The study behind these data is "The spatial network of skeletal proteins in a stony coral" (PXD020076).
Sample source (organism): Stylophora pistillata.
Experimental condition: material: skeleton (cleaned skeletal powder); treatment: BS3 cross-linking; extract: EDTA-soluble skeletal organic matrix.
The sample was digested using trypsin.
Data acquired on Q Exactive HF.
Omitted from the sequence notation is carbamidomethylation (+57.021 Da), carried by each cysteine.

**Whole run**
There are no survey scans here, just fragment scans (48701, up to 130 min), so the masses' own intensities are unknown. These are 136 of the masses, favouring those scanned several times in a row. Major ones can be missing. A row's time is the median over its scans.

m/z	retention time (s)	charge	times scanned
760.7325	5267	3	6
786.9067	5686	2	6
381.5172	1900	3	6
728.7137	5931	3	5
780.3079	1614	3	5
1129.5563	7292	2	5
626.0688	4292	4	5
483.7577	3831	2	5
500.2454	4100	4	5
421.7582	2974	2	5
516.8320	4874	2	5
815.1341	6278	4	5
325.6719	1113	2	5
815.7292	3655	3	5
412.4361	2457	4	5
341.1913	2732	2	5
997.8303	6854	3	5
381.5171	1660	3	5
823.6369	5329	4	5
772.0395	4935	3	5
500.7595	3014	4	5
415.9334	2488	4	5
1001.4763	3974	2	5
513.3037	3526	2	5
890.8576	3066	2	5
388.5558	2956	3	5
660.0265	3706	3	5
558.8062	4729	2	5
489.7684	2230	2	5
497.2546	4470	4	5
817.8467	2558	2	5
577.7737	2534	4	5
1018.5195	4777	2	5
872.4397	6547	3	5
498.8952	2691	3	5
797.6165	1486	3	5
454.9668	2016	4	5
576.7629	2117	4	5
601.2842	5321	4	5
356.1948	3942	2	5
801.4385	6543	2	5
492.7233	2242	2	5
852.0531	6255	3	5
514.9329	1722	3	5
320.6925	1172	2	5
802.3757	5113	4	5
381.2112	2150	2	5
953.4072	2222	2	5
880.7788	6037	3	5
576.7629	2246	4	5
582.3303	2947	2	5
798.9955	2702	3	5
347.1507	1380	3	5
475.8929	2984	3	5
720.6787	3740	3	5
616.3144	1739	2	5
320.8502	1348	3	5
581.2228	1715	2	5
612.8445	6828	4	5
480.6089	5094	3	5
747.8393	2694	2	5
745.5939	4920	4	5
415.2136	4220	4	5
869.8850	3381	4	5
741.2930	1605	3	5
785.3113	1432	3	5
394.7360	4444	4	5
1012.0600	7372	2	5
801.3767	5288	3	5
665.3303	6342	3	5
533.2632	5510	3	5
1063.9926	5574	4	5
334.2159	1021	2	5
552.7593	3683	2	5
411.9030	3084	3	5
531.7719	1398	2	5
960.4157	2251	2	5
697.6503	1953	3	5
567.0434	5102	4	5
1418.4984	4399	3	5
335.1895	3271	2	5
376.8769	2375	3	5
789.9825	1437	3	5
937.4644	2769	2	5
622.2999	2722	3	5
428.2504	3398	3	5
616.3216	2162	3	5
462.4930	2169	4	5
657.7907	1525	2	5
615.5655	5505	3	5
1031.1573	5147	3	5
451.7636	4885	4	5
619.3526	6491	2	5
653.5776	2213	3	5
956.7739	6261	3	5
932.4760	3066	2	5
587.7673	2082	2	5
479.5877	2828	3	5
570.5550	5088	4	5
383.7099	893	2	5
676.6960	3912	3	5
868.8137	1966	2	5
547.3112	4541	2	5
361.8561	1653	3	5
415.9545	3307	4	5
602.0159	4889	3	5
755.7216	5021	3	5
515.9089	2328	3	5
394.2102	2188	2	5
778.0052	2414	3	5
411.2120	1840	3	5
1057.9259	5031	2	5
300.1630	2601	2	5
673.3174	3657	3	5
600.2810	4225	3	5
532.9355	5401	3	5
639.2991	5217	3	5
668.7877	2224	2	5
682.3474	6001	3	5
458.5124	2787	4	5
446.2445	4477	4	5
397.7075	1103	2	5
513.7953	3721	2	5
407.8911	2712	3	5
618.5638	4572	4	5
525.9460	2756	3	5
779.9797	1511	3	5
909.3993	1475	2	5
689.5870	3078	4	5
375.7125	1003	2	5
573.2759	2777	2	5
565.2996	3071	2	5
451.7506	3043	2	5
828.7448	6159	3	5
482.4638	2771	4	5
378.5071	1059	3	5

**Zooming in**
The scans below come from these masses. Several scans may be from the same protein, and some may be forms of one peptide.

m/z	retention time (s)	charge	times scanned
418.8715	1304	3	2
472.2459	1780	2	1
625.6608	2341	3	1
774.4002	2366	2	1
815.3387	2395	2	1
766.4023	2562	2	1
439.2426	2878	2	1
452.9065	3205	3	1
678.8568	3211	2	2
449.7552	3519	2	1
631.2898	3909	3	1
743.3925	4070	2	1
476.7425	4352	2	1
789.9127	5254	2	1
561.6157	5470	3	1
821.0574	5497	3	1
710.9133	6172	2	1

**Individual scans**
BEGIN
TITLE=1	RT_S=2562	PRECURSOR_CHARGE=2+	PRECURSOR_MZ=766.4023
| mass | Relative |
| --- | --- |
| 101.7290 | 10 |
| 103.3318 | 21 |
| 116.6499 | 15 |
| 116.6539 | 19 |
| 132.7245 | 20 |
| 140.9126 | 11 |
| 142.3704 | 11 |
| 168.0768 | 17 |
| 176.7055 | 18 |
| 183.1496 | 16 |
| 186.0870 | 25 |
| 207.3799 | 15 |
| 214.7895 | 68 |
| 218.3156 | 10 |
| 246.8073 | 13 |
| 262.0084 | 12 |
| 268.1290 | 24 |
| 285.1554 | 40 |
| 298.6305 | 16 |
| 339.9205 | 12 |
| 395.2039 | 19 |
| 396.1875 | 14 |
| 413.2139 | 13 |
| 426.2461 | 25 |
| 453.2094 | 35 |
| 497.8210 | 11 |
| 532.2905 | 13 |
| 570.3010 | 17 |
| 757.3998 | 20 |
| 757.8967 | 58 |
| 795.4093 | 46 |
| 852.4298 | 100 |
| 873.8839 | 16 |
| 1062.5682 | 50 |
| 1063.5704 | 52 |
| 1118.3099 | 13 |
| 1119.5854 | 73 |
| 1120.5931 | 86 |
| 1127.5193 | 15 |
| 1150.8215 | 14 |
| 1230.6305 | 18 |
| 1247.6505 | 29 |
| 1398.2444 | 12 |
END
Call: QGVQGPIGPQGSPGPR, 0.99
From: Thrombospondin-type laminin G domain and EAR repeat-containing protein (TSPEAR, A0A2B4SEF1)
Assigned peaks: 852.4298 = y9; 1120.5931 = y12 13C; 1119.5854 = y12; 1063.5704 = y11 13C; 1062.5682 = y11; 795.4093 = y8; 285.1554 = b3; 453.2094 = b5-NH3; 1247.6505 = y13; 426.2461 = y4; 186.0870 = b2; 268.1290 = b3-NH3; 757.3998 = parent-H2O 2+; 395.2039 = b4-H2O; 1230.6305 = y13-NH3; 168.0768 = b2-H2O; 570.3010 = y6; 396.1875 = b4-NH3; 413.2139 = b4

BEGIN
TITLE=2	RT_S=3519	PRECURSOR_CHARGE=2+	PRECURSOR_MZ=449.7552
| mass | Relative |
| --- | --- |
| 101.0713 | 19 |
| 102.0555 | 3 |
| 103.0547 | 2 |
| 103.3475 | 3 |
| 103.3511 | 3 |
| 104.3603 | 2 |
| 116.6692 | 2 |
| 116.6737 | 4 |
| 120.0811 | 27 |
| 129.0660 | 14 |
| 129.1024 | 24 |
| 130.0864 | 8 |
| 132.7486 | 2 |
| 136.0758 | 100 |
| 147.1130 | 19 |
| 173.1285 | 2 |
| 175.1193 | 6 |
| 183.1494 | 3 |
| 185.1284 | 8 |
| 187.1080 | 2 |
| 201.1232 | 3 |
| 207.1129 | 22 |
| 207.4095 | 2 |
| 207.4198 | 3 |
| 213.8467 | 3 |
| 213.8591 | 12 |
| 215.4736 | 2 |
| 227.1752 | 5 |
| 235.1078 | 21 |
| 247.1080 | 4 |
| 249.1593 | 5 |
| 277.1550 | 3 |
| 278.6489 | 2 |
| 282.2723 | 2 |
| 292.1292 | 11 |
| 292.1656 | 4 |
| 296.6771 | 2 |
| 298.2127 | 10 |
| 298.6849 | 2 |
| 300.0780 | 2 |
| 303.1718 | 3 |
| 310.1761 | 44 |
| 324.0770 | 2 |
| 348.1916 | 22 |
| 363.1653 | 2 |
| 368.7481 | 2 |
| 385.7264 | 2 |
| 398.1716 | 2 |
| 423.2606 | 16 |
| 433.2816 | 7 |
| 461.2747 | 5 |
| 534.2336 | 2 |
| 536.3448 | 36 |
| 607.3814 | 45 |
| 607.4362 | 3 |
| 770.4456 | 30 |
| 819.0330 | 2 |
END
Call: GAYALIYK, 0.99
From: Thrombospondin-type laminin G domain and EAR repeat-containing protein (TSPEAR, A0A2B4SEF1)
Assigned peaks: 136.0758 = Y immonium; 607.3814 = y5; 310.1761 = y2; 536.3448 = y4; 770.4456 = y6; 129.1024 = y1-H2O; 348.1916 = internal-YAL; 207.1129 = internal-AY-CO; 235.1078 = internal-AY; 101.0713 = a2; 147.1130 = y1; 423.2606 = y3; 129.0660 = b2; 292.1292 = b3; 298.2127 = internal-ALI; 185.1284 = internal-AL; 130.0864 = y1-NH3; 461.2747 = internal-YALI; 227.1752 = internal-LI; 249.1593 = internal-IY-CO; 292.1656 = y2-H2O; 277.1550 = internal-IY; 363.1653 = b4; 385.7264 = y6 2+

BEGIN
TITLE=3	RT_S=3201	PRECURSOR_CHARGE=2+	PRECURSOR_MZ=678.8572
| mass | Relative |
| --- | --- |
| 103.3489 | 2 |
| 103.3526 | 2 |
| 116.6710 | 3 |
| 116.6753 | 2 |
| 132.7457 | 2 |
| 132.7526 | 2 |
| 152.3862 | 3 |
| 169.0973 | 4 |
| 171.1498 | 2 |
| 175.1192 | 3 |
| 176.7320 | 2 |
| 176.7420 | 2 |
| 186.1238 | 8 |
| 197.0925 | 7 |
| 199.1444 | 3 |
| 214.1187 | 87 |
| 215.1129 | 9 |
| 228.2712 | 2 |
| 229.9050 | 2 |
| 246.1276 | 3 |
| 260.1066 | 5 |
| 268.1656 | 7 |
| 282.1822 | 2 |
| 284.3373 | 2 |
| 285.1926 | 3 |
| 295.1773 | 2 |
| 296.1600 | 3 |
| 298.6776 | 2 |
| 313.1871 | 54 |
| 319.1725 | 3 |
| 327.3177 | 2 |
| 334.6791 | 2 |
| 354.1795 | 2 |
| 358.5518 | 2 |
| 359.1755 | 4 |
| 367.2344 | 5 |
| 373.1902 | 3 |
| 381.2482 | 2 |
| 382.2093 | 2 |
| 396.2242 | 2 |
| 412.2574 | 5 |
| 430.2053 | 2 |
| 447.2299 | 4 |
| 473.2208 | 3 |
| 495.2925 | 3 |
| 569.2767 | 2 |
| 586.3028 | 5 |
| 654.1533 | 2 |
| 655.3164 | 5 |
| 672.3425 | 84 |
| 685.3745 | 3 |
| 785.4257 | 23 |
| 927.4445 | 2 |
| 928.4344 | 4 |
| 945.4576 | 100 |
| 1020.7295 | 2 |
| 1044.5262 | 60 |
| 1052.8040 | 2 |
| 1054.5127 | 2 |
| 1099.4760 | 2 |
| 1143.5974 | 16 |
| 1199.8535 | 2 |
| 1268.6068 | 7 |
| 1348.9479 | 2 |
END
Call: VNVVCLPQQGSR, 0.75 / other, 0.25
Assigned peaks: 945.4576 = y8; 214.1187 = b2; 672.3425 = y6; 1044.5262 = y9; 313.1871 = b3; 785.4257 = y7; 1143.5974 = y10; 186.1238 = a2; 197.0925 = b2-NH3; 655.3164 = y6-NH3; 260.1066 = internal-VC; 412.2574 = b4; 359.1755 = internal-VVC; 928.4344 = y8-NH3; 447.2299 = y4; 285.1926 = a3; 473.2208 = internal-NVVC; 199.1444 = internal-VV; 175.1192 = y1; 373.1902 = internal-VCL; 319.1725 = y3; 685.3745 = b6; 296.1600 = b3-NH3; 171.1498 = internal-VV-CO; 927.4445 = y8-H2O; 295.1773 = b3-H2O; 430.2053 = y4-NH3; 354.1795 = internal-PQQ

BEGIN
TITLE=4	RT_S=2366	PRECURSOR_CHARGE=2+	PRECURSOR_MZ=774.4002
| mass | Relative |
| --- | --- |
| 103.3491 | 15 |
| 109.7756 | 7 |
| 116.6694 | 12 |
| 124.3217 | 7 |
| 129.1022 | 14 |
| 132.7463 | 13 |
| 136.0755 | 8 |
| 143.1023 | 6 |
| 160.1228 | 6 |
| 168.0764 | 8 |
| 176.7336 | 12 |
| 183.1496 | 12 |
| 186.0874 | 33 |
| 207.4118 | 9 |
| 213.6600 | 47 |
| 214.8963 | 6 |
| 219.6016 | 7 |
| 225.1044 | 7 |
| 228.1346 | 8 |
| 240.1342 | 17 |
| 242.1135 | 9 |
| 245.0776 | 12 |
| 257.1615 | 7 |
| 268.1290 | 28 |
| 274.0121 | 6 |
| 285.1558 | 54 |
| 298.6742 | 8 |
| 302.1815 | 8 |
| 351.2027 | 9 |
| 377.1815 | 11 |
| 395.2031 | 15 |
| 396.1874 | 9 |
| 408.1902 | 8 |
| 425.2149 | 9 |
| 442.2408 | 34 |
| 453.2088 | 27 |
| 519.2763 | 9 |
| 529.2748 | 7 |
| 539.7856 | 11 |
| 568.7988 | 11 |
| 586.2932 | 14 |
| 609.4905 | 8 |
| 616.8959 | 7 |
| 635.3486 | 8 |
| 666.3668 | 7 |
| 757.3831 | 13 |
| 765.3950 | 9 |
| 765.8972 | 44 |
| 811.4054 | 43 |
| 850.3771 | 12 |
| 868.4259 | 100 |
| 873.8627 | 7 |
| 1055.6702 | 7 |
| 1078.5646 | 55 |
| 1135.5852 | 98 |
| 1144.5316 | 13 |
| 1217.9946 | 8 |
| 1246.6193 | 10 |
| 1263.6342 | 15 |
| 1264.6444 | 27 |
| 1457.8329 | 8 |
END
Against scan 1, this peptide measures about 16.00 Da heavier. The peaks in common include that scan's b2 and b3. Moved by the same mass: that scan's y4 to 442.2408, y6 to 586.2932, y8 to 811.4054, y9 to 868.4259, y11 to 1078.5646.
Call: QGVQGPIGPQGSP(+15.99)GPR, 0.65 / other, 0.35
From: Thrombospondin-type laminin G domain and EAR repeat-containing protein (TSPEAR, A0A2B4SEF1), if the peptide is right
Assigned peaks: 868.4259 = y9; 1135.5852 = y12; 1078.5646 = y11; 285.1558 = b3; 811.4054 = y8; 442.2408 = y4; 186.0874 = b2; 268.1290 = b3-NH3; 453.2088 = b5-NH3; 1263.6342 = y13; 395.2031 = b4-H2O; 586.2932 = y6; 539.7856 = y11 2+; 1246.6193 = y13-NH3; 765.3950 = parent-H2O 2+; 425.2149 = y4-NH3; 396.1874 = b4-NH3; 168.0764 = b2-H2O; 228.1346 = internal-VQ; 529.2748 = y5; 257.1615 = a3

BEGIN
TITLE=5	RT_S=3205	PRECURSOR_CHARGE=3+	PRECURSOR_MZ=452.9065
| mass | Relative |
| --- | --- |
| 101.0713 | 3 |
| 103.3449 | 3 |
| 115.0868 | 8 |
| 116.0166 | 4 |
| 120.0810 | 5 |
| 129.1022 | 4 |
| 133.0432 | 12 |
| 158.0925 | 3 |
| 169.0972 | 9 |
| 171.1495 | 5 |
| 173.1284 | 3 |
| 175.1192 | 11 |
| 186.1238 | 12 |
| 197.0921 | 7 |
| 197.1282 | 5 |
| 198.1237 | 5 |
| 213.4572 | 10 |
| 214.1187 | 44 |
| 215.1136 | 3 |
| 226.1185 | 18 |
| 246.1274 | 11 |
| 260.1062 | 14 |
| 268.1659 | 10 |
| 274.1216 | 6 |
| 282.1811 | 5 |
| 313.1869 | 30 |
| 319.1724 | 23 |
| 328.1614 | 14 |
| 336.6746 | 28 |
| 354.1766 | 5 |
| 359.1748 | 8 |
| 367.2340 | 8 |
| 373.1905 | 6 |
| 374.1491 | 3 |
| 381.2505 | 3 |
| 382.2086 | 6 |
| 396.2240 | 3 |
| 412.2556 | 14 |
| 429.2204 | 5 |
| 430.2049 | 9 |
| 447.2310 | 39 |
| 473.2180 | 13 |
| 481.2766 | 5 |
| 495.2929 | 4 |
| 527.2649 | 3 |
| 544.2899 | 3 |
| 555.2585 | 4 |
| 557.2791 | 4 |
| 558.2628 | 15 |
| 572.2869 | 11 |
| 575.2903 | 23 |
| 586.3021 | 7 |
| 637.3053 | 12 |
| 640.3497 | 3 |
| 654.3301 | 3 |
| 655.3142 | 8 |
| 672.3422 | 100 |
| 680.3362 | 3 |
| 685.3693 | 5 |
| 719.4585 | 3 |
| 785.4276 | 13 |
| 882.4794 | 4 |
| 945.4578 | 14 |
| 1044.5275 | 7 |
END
Call: VNVVCLPQQGSR, 0.75 / other, 0.25
Assigned peaks: 672.3422 = y6; 214.1187 = b2; 447.2310 = y4; 313.1869 = b3; 336.6746 = y6 2+; 575.2903 = y5; 319.1724 = y3; 226.1185 = internal-PQ; 558.2628 = y5-NH3; 328.1614 = y6-NH3 2+; 260.1062 = internal-VC; 412.2556 = b4; 945.4578 = y8; 785.4276 = y7; 473.2180 = internal-NVVC; 186.1238 = a2; 133.0432 = C(cam) immonium; 175.1192 = y1; 572.2869 = b5; 246.1274 = internal-CL-CO; 430.2049 = y4-NH3; 655.3142 = y6-NH3; 359.1748 = internal-VVC; 197.0921 = b2-NH3; 1044.5275 = y9; 274.1216 = internal-CL; 373.1905 = internal-VCL; 685.3693 = b6; 354.1766 = internal-PQQ; 429.2204 = y4-H2O; 198.1237 = internal-PQ-CO; 557.2791 = y5-H2O; 555.2585 = b5-NH3; 158.0925 = y1-NH3; 544.2899 = a5; 654.3301 = y6-H2O; 101.0713 = Q immonium; 215.1136 = y4-H2O 2+

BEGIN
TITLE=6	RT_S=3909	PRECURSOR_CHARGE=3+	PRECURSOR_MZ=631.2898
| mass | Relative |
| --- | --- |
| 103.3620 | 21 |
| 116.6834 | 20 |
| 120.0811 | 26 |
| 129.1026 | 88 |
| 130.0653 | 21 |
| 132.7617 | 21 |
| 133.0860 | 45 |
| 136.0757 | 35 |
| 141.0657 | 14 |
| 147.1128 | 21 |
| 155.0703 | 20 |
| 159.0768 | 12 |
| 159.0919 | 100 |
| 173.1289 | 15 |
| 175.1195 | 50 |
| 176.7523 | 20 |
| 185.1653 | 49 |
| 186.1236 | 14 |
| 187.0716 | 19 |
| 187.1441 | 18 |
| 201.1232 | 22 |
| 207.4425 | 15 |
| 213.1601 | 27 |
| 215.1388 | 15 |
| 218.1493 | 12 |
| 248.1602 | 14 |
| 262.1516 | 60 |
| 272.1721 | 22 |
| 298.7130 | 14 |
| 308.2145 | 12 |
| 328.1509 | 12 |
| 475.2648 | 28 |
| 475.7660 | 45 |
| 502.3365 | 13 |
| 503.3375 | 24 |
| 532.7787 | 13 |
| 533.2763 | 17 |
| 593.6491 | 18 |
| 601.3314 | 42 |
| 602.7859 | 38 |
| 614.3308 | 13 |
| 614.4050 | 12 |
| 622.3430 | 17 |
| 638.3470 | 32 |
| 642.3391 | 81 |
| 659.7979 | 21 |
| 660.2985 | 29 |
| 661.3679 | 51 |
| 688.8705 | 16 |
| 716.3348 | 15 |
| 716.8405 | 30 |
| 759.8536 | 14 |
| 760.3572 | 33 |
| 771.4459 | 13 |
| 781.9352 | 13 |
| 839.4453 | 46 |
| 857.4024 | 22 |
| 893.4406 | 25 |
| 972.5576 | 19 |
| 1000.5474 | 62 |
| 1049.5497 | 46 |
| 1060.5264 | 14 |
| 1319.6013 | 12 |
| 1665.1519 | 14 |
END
Call: ADWSLDGSECKPLCPR via the M+1 peak, 0.90
From: Proprotein convertase subtilisin/kexin type 5 (PC6, A0A2B4RZI7)
Assigned peaks: 159.0919 = W immonium; 642.3391 = y5; 175.1195 = y1; 760.3572 = y13 2+ 13C; 716.8405 = y12 2+ 13C; 660.2985 = y11 2+ 13C; 272.1721 = y2; 659.7979 = y11 2+; 187.0716 = b2; 716.3348 = y12 2+; 759.8536 = y13 2+; 159.0768 = a2

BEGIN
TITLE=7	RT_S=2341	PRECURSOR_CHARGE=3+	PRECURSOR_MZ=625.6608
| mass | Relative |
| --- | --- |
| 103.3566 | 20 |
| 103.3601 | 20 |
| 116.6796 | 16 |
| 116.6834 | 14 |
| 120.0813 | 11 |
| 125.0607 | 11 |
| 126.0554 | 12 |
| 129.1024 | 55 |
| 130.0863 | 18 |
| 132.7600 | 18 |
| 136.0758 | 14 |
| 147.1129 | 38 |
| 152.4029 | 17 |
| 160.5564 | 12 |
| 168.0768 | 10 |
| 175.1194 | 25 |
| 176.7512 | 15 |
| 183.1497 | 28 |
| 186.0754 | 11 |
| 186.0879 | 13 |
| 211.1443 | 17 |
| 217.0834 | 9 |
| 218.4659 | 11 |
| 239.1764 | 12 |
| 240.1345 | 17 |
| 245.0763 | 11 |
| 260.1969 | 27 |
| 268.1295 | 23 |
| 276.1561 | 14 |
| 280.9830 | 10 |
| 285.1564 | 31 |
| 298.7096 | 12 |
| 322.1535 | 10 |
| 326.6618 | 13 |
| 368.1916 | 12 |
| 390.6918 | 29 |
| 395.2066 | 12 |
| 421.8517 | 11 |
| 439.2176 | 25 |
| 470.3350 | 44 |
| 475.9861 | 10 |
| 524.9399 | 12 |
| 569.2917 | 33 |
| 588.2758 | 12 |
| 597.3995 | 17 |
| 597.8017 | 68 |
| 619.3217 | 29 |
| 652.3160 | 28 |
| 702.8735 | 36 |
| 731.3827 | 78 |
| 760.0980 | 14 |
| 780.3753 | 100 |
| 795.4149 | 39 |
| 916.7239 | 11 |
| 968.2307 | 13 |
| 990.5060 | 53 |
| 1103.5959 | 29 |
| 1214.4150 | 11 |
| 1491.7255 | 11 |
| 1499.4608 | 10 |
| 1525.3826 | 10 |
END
Call: QGVQGPIGPQGSPGPRGER via the M+1 peak, 0.90
From: Thrombospondin-type laminin G domain and EAR repeat-containing protein (TSPEAR, A0A2B4SEF1)
Assigned peaks: 731.3827 = y15 2+; 597.8017 = y12 2+; 795.4149 = y16 2+; 702.8735 = y14 2+; 569.2917 = y11 2+; 285.1564 = b3; 619.3217 = parent-H2O 3+; 175.1194 = y1; 268.1295 = b3-NH3; 186.0879 = b2; 395.2066 = b4-H2O; 168.0768 = b2-H2O

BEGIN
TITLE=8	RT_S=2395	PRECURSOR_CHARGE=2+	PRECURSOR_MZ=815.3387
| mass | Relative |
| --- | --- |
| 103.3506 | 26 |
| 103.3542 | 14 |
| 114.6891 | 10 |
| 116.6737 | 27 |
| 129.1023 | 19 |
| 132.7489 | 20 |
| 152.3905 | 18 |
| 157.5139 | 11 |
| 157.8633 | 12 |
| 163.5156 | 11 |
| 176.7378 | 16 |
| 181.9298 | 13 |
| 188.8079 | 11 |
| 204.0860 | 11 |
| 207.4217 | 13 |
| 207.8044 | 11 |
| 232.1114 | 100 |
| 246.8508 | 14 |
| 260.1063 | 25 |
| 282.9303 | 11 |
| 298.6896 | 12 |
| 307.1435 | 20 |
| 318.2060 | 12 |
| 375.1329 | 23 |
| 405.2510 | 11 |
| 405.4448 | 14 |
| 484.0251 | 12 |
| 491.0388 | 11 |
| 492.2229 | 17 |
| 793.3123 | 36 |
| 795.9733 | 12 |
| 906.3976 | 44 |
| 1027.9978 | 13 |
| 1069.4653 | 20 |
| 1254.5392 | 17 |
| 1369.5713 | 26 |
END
Call: CVDGQYLADDGQCK via the M+1 peak, 0.99
From: Proprotein convertase subtilisin/kexin type 5 (PC6, A0A2B4RZI7)
Assigned peaks: 232.1114 = a2; 906.3976 = y8; 793.3123 = y7; 1369.5713 = y12; 260.1063 = b2; 375.1329 = b3; 1069.4653 = y9; 307.1435 = y2; 129.1023 = y1-H2O; 492.2229 = y4; 1254.5392 = y11

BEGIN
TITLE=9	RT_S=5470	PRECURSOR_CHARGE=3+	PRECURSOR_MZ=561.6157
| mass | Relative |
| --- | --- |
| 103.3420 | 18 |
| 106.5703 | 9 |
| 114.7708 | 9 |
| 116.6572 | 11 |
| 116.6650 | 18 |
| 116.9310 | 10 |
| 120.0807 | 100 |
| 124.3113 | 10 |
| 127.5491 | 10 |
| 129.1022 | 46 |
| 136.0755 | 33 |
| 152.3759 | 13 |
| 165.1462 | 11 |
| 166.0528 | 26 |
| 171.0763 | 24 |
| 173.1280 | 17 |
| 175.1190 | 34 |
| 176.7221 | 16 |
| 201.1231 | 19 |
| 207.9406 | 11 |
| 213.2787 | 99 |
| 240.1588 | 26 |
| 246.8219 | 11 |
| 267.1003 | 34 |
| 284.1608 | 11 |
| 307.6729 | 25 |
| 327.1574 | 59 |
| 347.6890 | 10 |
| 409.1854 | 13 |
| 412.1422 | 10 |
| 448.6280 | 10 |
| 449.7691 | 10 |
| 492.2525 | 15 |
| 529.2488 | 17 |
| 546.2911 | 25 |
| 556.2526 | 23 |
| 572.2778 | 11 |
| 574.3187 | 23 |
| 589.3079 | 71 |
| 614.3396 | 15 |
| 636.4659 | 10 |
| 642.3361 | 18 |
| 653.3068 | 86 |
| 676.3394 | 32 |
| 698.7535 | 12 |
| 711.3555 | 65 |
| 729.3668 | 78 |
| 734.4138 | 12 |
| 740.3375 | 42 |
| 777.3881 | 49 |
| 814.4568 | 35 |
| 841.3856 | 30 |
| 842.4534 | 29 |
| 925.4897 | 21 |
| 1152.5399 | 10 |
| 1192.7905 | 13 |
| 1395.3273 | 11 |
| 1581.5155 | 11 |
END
Call: ARDWISITSPFM(+15.99)SR, 0.99
From: Thrombospondin-type laminin G domain and EAR repeat-containing protein (TSPEAR, A0A2B4SEF1)
Assigned peaks: 120.0807 = F immonium; 653.3068 = y5; 729.3668 = b6; 589.3079 = y5-CH4SO; 327.1574 = y5 2+; 777.3881 = y7-CH4SO; 740.3375 = y6; 814.4568 = a7; 175.1190 = y1; 676.3394 = y6-CH4SO; 841.3856 = y7; 842.4534 = b7; 556.2526 = y4; 925.4897 = b8-H2O; 201.1231 = internal-IS; 642.3361 = b5; 529.2488 = b4; 173.1280 = internal-IS-CO; 492.2525 = y4-CH4SO; 614.3396 = a5; 409.1854 = y3

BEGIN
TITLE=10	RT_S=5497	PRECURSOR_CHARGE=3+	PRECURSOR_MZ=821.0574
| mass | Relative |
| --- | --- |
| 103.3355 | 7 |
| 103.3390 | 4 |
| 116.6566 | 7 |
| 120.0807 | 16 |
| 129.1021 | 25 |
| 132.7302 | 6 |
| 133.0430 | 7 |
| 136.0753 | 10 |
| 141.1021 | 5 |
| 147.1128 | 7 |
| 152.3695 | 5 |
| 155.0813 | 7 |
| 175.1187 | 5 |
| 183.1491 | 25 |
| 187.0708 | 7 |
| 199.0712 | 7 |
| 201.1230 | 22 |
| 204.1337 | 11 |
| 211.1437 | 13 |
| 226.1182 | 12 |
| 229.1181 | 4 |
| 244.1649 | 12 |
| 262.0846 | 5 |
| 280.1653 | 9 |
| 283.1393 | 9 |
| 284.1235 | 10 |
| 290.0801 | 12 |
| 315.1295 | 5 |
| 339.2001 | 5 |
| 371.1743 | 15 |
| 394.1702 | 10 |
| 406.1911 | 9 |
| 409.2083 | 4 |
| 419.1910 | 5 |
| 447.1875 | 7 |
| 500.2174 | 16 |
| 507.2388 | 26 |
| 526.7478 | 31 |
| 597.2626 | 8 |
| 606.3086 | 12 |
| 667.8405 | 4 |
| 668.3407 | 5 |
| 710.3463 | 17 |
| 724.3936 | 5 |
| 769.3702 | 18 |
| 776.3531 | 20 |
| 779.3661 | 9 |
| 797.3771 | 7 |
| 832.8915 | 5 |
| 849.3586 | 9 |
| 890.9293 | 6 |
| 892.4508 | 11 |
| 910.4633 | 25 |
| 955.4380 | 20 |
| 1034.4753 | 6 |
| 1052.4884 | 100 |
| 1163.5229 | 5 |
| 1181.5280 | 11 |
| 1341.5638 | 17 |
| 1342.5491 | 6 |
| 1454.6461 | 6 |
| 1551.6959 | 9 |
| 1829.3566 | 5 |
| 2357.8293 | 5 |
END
Call: GEQGPQISLPICEPGEYVTSDGK, 0.99
From: Thrombospondin-type laminin G domain and EAR repeat-containing protein (TSPEAR, A0A2B4SEF1)
Assigned peaks: 1052.4884 = y10; 526.7478 = y10 2+; 507.2388 = y5; 129.1021 = y1-H2O; 910.4633 = b9; 183.1491 = internal-LP-CO; 201.1230 = internal-IS; 955.4380 = y9; 776.3531 = y14 2+; 769.3702 = y7; 1341.5638 = y12; 710.3463 = b7; 500.2174 = internal-PICE; 371.1743 = internal-PIC; 211.1437 = internal-LP; 226.1182 = internal-PQ; 290.0801 = internal-CE; 606.3086 = y6; 1181.5280 = y11; 892.4508 = b9-H2O; 204.1337 = y2; 136.0753 = Y immonium; 284.1235 = internal-EPG; 779.3661 = b8-H2O; 1551.6959 = y14; 406.1911 = y4; 283.1393 = internal-QGP; 597.2626 = b6; 133.0430 = C(cam) immonium; 447.1875 = internal-PGEY; 147.1128 = y1; 155.0813 = internal-GP; 797.3771 = b8; 187.0708 = b2; 1034.4753 = y10-H2O; 1454.6461 = y13; 339.2001 = internal-PQI; 262.0846 = internal-CE-CO; 315.1295 = b3; 1163.5229 = y11-H2O; 832.8915 = y15 2+

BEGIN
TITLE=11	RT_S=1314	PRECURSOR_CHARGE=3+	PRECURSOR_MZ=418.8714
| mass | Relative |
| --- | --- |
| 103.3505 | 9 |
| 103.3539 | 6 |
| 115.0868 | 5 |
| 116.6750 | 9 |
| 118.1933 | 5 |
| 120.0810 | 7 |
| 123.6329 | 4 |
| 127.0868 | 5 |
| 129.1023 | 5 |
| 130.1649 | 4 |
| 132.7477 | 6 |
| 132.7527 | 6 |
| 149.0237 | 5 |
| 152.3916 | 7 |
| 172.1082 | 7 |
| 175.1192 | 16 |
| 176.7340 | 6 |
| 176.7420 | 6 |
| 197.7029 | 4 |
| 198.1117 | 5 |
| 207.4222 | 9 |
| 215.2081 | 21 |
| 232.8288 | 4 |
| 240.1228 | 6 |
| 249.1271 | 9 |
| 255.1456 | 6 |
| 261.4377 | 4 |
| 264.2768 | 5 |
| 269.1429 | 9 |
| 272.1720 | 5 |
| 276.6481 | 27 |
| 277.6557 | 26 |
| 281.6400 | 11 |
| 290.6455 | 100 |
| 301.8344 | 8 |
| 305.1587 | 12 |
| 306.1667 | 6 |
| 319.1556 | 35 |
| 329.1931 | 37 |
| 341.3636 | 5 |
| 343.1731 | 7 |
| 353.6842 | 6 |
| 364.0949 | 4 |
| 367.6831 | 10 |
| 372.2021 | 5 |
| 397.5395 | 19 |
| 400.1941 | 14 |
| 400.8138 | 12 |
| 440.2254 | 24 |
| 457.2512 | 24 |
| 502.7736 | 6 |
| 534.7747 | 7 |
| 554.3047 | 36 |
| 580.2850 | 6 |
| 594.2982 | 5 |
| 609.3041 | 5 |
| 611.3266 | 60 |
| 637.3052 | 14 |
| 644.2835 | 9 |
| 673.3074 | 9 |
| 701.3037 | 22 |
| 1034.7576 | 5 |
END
Call: GERGPM(+15.99)GPQGPR, 0.99
From: Thrombospondin-type laminin G domain and EAR repeat-containing protein (TSPEAR, A0A2B4SEF1)
Assigned peaks: 611.3266 = y6; 329.1931 = y3; 554.3047 = y5; 277.6557 = y5 2+; 457.2512 = y4; 440.2254 = y4-NH3; 701.3037 = b7; 397.5395 = parent-CH4SO 3+; 175.1192 = y1; 637.3052 = b7-CH4SO; 400.1941 = b4; 644.2835 = b6; 673.3074 = a7; 269.1429 = y5-NH3 2+; 249.1271 = b5 2+; 534.7747 = y10 2+; 343.1731 = b3; 306.1667 = y6 2+; 580.2850 = b6-CH4SO; 240.1228 = b5-H2O 2+; 502.7736 = y10-CH4SO 2+; 255.1456 = y2-NH3; 594.2982 = y6-NH3; 372.2021 = a4; 272.1720 = y2

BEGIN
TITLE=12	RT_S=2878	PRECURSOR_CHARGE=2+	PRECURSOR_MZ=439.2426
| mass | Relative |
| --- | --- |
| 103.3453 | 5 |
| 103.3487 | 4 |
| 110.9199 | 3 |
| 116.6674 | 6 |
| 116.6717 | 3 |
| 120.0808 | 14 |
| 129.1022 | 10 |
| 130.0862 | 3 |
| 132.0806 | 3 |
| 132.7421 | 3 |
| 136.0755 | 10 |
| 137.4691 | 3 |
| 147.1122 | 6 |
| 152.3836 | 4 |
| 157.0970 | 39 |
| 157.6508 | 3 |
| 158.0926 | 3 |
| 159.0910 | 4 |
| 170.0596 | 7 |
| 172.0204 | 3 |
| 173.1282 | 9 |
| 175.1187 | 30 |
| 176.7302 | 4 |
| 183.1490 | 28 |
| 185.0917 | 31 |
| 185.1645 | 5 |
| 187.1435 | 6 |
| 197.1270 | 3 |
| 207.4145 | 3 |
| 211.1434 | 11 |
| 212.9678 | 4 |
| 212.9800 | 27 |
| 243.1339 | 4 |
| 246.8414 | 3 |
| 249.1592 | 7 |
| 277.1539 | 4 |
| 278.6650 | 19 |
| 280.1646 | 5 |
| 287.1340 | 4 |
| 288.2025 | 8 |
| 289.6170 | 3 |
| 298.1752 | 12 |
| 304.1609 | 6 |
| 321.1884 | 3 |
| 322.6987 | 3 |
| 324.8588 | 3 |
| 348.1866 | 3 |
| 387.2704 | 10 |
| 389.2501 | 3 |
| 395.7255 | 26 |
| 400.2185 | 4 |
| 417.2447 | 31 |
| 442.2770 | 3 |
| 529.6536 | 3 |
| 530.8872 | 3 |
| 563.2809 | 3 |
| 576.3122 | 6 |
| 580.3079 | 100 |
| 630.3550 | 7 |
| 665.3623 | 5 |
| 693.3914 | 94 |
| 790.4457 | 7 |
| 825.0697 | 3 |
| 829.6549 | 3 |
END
Call: SPLYLER, 0.99
From: Proprotein convertase subtilisin/kexin type 5 (PC6, A0A2B4RZI7)
Assigned peaks: 580.3079 = y4; 693.3914 = y5; 157.0970 = a2; 185.0917 = b2; 417.2447 = y3; 175.1187 = y1; 183.1490 = internal-PL-CO; 395.7255 = y6 2+; 298.1752 = b3; 211.1434 = internal-PL; 136.0755 = Y immonium; 790.4457 = y6; 249.1592 = internal-LY-CO; 304.1609 = y2; 280.1646 = b3-H2O; 277.1539 = internal-LY; 400.2185 = y3-NH3; 287.1340 = y2-NH3; 243.1339 = internal-LE; 563.2809 = y4-NH3; 158.0926 = y1-NH3

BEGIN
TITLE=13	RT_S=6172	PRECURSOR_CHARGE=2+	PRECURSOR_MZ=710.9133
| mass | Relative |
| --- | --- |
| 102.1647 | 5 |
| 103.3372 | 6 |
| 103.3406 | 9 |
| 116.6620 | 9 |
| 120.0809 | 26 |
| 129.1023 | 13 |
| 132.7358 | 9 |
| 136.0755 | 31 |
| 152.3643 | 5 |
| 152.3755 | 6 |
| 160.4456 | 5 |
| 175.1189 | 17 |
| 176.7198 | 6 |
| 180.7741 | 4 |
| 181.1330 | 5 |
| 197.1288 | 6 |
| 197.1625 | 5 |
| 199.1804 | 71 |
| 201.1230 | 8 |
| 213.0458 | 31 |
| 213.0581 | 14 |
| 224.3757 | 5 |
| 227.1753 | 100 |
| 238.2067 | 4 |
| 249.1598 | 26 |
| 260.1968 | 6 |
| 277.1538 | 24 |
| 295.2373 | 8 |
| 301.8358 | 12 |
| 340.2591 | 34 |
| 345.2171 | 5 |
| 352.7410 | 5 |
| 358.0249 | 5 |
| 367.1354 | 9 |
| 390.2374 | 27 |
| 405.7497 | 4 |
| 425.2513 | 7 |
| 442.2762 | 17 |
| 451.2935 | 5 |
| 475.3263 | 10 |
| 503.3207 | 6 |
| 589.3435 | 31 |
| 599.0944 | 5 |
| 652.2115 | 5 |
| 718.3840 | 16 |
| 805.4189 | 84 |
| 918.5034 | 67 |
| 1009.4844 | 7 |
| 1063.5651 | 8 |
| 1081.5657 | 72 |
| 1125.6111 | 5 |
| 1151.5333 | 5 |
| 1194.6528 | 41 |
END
Call: ILLYLSEFPVAR, 0.99
From: Guanylate cyclase (AWC38_SpisGene3307, A0A2B4SS02)
Assigned peaks: 227.1753 = b2; 805.4189 = y7; 1081.5657 = y9; 199.1804 = a2; 918.5034 = y8; 1194.6528 = y10; 340.2591 = b3; 136.0755 = Y immonium; 589.3435 = y5; 390.2374 = internal-LLY; 249.1598 = internal-LY-CO; 120.0809 = F immonium; 277.1538 = internal-LY; 175.1189 = y1; 442.2762 = y4; 718.3840 = y6; 475.3263 = a4; 201.1230 = internal-LS; 1063.5651 = y9-H2O; 425.2513 = y4-NH3; 503.3207 = b4; 197.1288 = internal-PV

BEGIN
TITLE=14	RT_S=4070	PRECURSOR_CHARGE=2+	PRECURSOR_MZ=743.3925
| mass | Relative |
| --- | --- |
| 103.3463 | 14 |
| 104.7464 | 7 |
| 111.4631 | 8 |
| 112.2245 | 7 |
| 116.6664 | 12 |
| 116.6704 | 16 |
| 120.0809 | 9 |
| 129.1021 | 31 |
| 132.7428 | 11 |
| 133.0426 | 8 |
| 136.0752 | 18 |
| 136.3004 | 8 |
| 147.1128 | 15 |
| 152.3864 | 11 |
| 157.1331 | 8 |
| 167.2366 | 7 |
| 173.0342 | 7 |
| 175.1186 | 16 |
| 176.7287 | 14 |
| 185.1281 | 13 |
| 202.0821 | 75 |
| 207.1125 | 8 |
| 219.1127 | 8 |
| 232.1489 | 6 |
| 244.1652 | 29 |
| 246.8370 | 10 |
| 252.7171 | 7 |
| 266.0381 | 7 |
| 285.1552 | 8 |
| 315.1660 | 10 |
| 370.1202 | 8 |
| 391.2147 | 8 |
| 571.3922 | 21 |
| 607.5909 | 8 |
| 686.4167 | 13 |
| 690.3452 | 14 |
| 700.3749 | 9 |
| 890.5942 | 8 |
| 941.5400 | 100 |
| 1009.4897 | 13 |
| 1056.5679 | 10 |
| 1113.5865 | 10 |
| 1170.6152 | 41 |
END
Call: SNIGGDPSADAVILR via the M+1 peak, 0.99
From: C3/C5 convertase (Tmprss6, A0A2B4S4C6)
Assigned peaks: 941.5400 = y9; 202.0821 = b2; 1170.6152 = y12; 571.3922 = y5; 175.1186 = y1; 686.4167 = y6; 1056.5679 = y10; 1113.5865 = y11; 315.1660 = b3; 285.1552 = internal-NIG

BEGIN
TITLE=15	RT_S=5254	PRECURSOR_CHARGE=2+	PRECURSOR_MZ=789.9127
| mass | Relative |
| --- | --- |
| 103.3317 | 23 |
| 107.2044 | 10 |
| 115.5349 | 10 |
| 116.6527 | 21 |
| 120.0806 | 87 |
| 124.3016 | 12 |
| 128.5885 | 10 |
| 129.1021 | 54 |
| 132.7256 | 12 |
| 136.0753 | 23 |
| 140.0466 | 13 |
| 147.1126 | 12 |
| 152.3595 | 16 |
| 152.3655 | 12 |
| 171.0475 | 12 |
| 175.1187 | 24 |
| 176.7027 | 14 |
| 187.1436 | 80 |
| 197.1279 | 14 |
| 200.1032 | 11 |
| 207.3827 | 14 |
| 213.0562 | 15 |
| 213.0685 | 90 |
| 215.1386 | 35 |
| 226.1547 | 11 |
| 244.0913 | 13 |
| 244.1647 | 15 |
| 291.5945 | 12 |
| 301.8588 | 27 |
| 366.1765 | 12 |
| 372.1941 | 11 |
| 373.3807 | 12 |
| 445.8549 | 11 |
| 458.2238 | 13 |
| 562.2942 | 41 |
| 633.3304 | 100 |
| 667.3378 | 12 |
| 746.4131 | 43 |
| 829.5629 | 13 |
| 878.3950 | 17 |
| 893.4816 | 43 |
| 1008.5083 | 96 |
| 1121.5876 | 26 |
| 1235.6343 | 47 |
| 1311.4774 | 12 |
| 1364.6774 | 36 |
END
Call: TLENLDFIAGGTATR, 0.99
From: C3/C5 convertase (Tmprss6, A0A2B4S4C6)
Assigned peaks: 633.3304 = y7; 1008.5083 = y10; 120.0806 = F immonium; 187.1436 = a2; 1235.6343 = y12; 746.4131 = y8; 893.4816 = y9; 562.2942 = y6; 1364.6774 = y13; 215.1386 = b2; 1121.5876 = y11; 175.1187 = y1; 197.1279 = b2-H2O; 244.0913 = internal-EN; 458.2238 = b4

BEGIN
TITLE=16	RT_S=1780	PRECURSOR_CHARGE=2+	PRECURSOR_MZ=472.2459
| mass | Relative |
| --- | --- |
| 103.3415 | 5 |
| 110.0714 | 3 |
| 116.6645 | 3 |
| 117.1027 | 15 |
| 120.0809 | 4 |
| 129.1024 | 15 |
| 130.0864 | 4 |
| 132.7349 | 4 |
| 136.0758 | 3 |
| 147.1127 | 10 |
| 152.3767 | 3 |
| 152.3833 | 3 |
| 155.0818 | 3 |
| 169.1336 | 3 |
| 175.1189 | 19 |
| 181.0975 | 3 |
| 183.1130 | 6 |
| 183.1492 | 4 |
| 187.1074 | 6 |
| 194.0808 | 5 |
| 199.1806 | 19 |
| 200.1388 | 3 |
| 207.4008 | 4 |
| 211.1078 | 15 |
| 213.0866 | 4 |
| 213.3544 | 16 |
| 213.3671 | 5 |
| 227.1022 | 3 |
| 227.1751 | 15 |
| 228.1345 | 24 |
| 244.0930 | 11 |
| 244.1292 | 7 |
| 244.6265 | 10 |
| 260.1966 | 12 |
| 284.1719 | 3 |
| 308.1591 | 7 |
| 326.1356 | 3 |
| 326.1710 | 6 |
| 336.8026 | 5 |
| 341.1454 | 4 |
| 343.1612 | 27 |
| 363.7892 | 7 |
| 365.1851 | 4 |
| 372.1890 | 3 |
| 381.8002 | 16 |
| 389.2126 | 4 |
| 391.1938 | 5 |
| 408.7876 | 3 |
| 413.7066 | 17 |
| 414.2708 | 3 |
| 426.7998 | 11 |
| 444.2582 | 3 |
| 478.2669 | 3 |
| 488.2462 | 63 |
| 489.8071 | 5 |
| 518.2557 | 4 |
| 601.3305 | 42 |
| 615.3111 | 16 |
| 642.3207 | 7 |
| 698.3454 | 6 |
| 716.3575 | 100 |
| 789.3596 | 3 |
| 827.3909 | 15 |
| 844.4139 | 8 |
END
Call: VQDIPSER, 0.95
From: Thrombospondin-type laminin G domain and EAR repeat-containing protein (TSPEAR, A0A2B4SEF1)
Assigned peaks: 716.3575 = y6; 488.2462 = y4; 601.3305 = y5; 343.1612 = b3; 228.1345 = b2; 175.1189 = y1; 413.7066 = y7-H2O 2+; 211.1078 = b2-NH3; 827.3909 = y7-NH3; 244.0930 = internal-QD; 244.6265 = y4 2+; 844.4139 = y7; 698.3454 = y6-H2O; 326.1710 = internal-DIP; 391.1938 = y3; 326.1356 = b3-NH3; 200.1388 = a2

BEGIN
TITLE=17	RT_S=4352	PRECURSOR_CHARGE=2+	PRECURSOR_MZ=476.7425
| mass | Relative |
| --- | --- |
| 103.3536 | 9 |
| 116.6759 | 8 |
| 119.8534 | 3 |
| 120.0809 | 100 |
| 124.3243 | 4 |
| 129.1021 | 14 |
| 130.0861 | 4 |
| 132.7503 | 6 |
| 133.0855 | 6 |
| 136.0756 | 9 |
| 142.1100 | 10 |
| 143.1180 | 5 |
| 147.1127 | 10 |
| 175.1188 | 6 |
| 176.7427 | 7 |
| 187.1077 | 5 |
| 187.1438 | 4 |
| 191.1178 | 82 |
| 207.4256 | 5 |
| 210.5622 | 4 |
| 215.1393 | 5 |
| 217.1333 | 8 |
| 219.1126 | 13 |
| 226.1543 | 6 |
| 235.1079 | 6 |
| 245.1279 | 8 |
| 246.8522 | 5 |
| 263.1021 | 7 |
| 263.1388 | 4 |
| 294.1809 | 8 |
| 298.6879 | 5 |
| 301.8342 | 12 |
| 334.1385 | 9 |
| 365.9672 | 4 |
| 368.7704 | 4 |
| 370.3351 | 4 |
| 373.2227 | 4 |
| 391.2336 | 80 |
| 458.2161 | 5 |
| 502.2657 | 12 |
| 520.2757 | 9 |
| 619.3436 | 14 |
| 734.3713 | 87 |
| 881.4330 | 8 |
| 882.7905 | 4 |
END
Call: AFDVEPFK, 0.99
From: Thrombospondin-type laminin G domain and EAR repeat-containing protein (TSPEAR, A0A2B4SEF1)
Assigned peaks: 120.0809 = F immonium; 734.3713 = y6; 191.1178 = a2; 391.2336 = y3; 619.3436 = y5; 129.1021 = y1-H2O; 219.1126 = b2; 502.2657 = y4-H2O; 147.1127 = y1; 520.2757 = y4; 334.1385 = b3; 217.1333 = internal-PF-CO; 245.1279 = internal-PF; 881.4330 = y7; 294.1809 = y2; 263.1021 = internal-FD; 235.1079 = internal-FD-CO; 373.2227 = y3-H2O; 130.0861 = y1-NH3

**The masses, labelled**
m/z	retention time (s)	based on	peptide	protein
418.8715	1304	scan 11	GERGPM(+15.99)GPQGPR	TSPEAR
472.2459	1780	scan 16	VQDIPSER	TSPEAR
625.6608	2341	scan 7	QGVQGPIGPQGSPGPRGER via the M+1 peak	TSPEAR
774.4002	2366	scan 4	QGVQGPIGPQGSP(+15.99)GPR (uncertain)	TSPEAR, if the peptide is right
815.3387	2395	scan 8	CVDGQYLADDGQCK via the M+1 peak	PC6
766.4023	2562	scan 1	QGVQGPIGPQGSPGPR	TSPEAR
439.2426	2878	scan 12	SPLYLER	PC6
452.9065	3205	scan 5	VNVVCLPQQGSR (uncertain)	-
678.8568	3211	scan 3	VNVVCLPQQGSR (uncertain)	-
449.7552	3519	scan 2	GAYALIYK	TSPEAR
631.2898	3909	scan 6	ADWSLDGSECKPLCPR via the M+1 peak	PC6
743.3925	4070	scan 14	SNIGGDPSADAVILR via the M+1 peak	Tmprss6
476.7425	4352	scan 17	AFDVEPFK	TSPEAR
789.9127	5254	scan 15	TLENLDFIAGGTATR	Tmprss6
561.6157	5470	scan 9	ARDWISITSPFM(+15.99)SR	TSPEAR
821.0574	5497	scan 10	GEQGPQISLPICEPGEYVTSDGK	TSPEAR
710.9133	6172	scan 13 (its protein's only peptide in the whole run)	ILLYLSEFPVAR	Guanylate cyclase (A0A2B4SS02) (rests on one peptide)

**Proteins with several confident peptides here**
- Scans 1, 2, 7, 9, 10, 11, 16 and 17: 8 peptides of Thrombospondin-type laminin G domain and EAR repeat-containing protein (TSPEAR, A0A2B4SEF1). These scans cover residues 63-113, 281-288, 348-355, 418-431 and 461-468 of its 497 residues. Scan 4 may belong here too.
- Scans 6, 8 and 12: 3 peptides of Proprotein convertase subtilisin/kexin type 5 (PC6, A0A2B4RZI7). These scans cover residues 725-738, 1013-1028 and 1455-1461 of its 1579 residues.
- Scans 14 and 15: 2 peptides of C3/C5 convertase (Tmprss6, A0A2B4S4C6). These scans cover residues 358-372 and 402-416 of its 751 residues.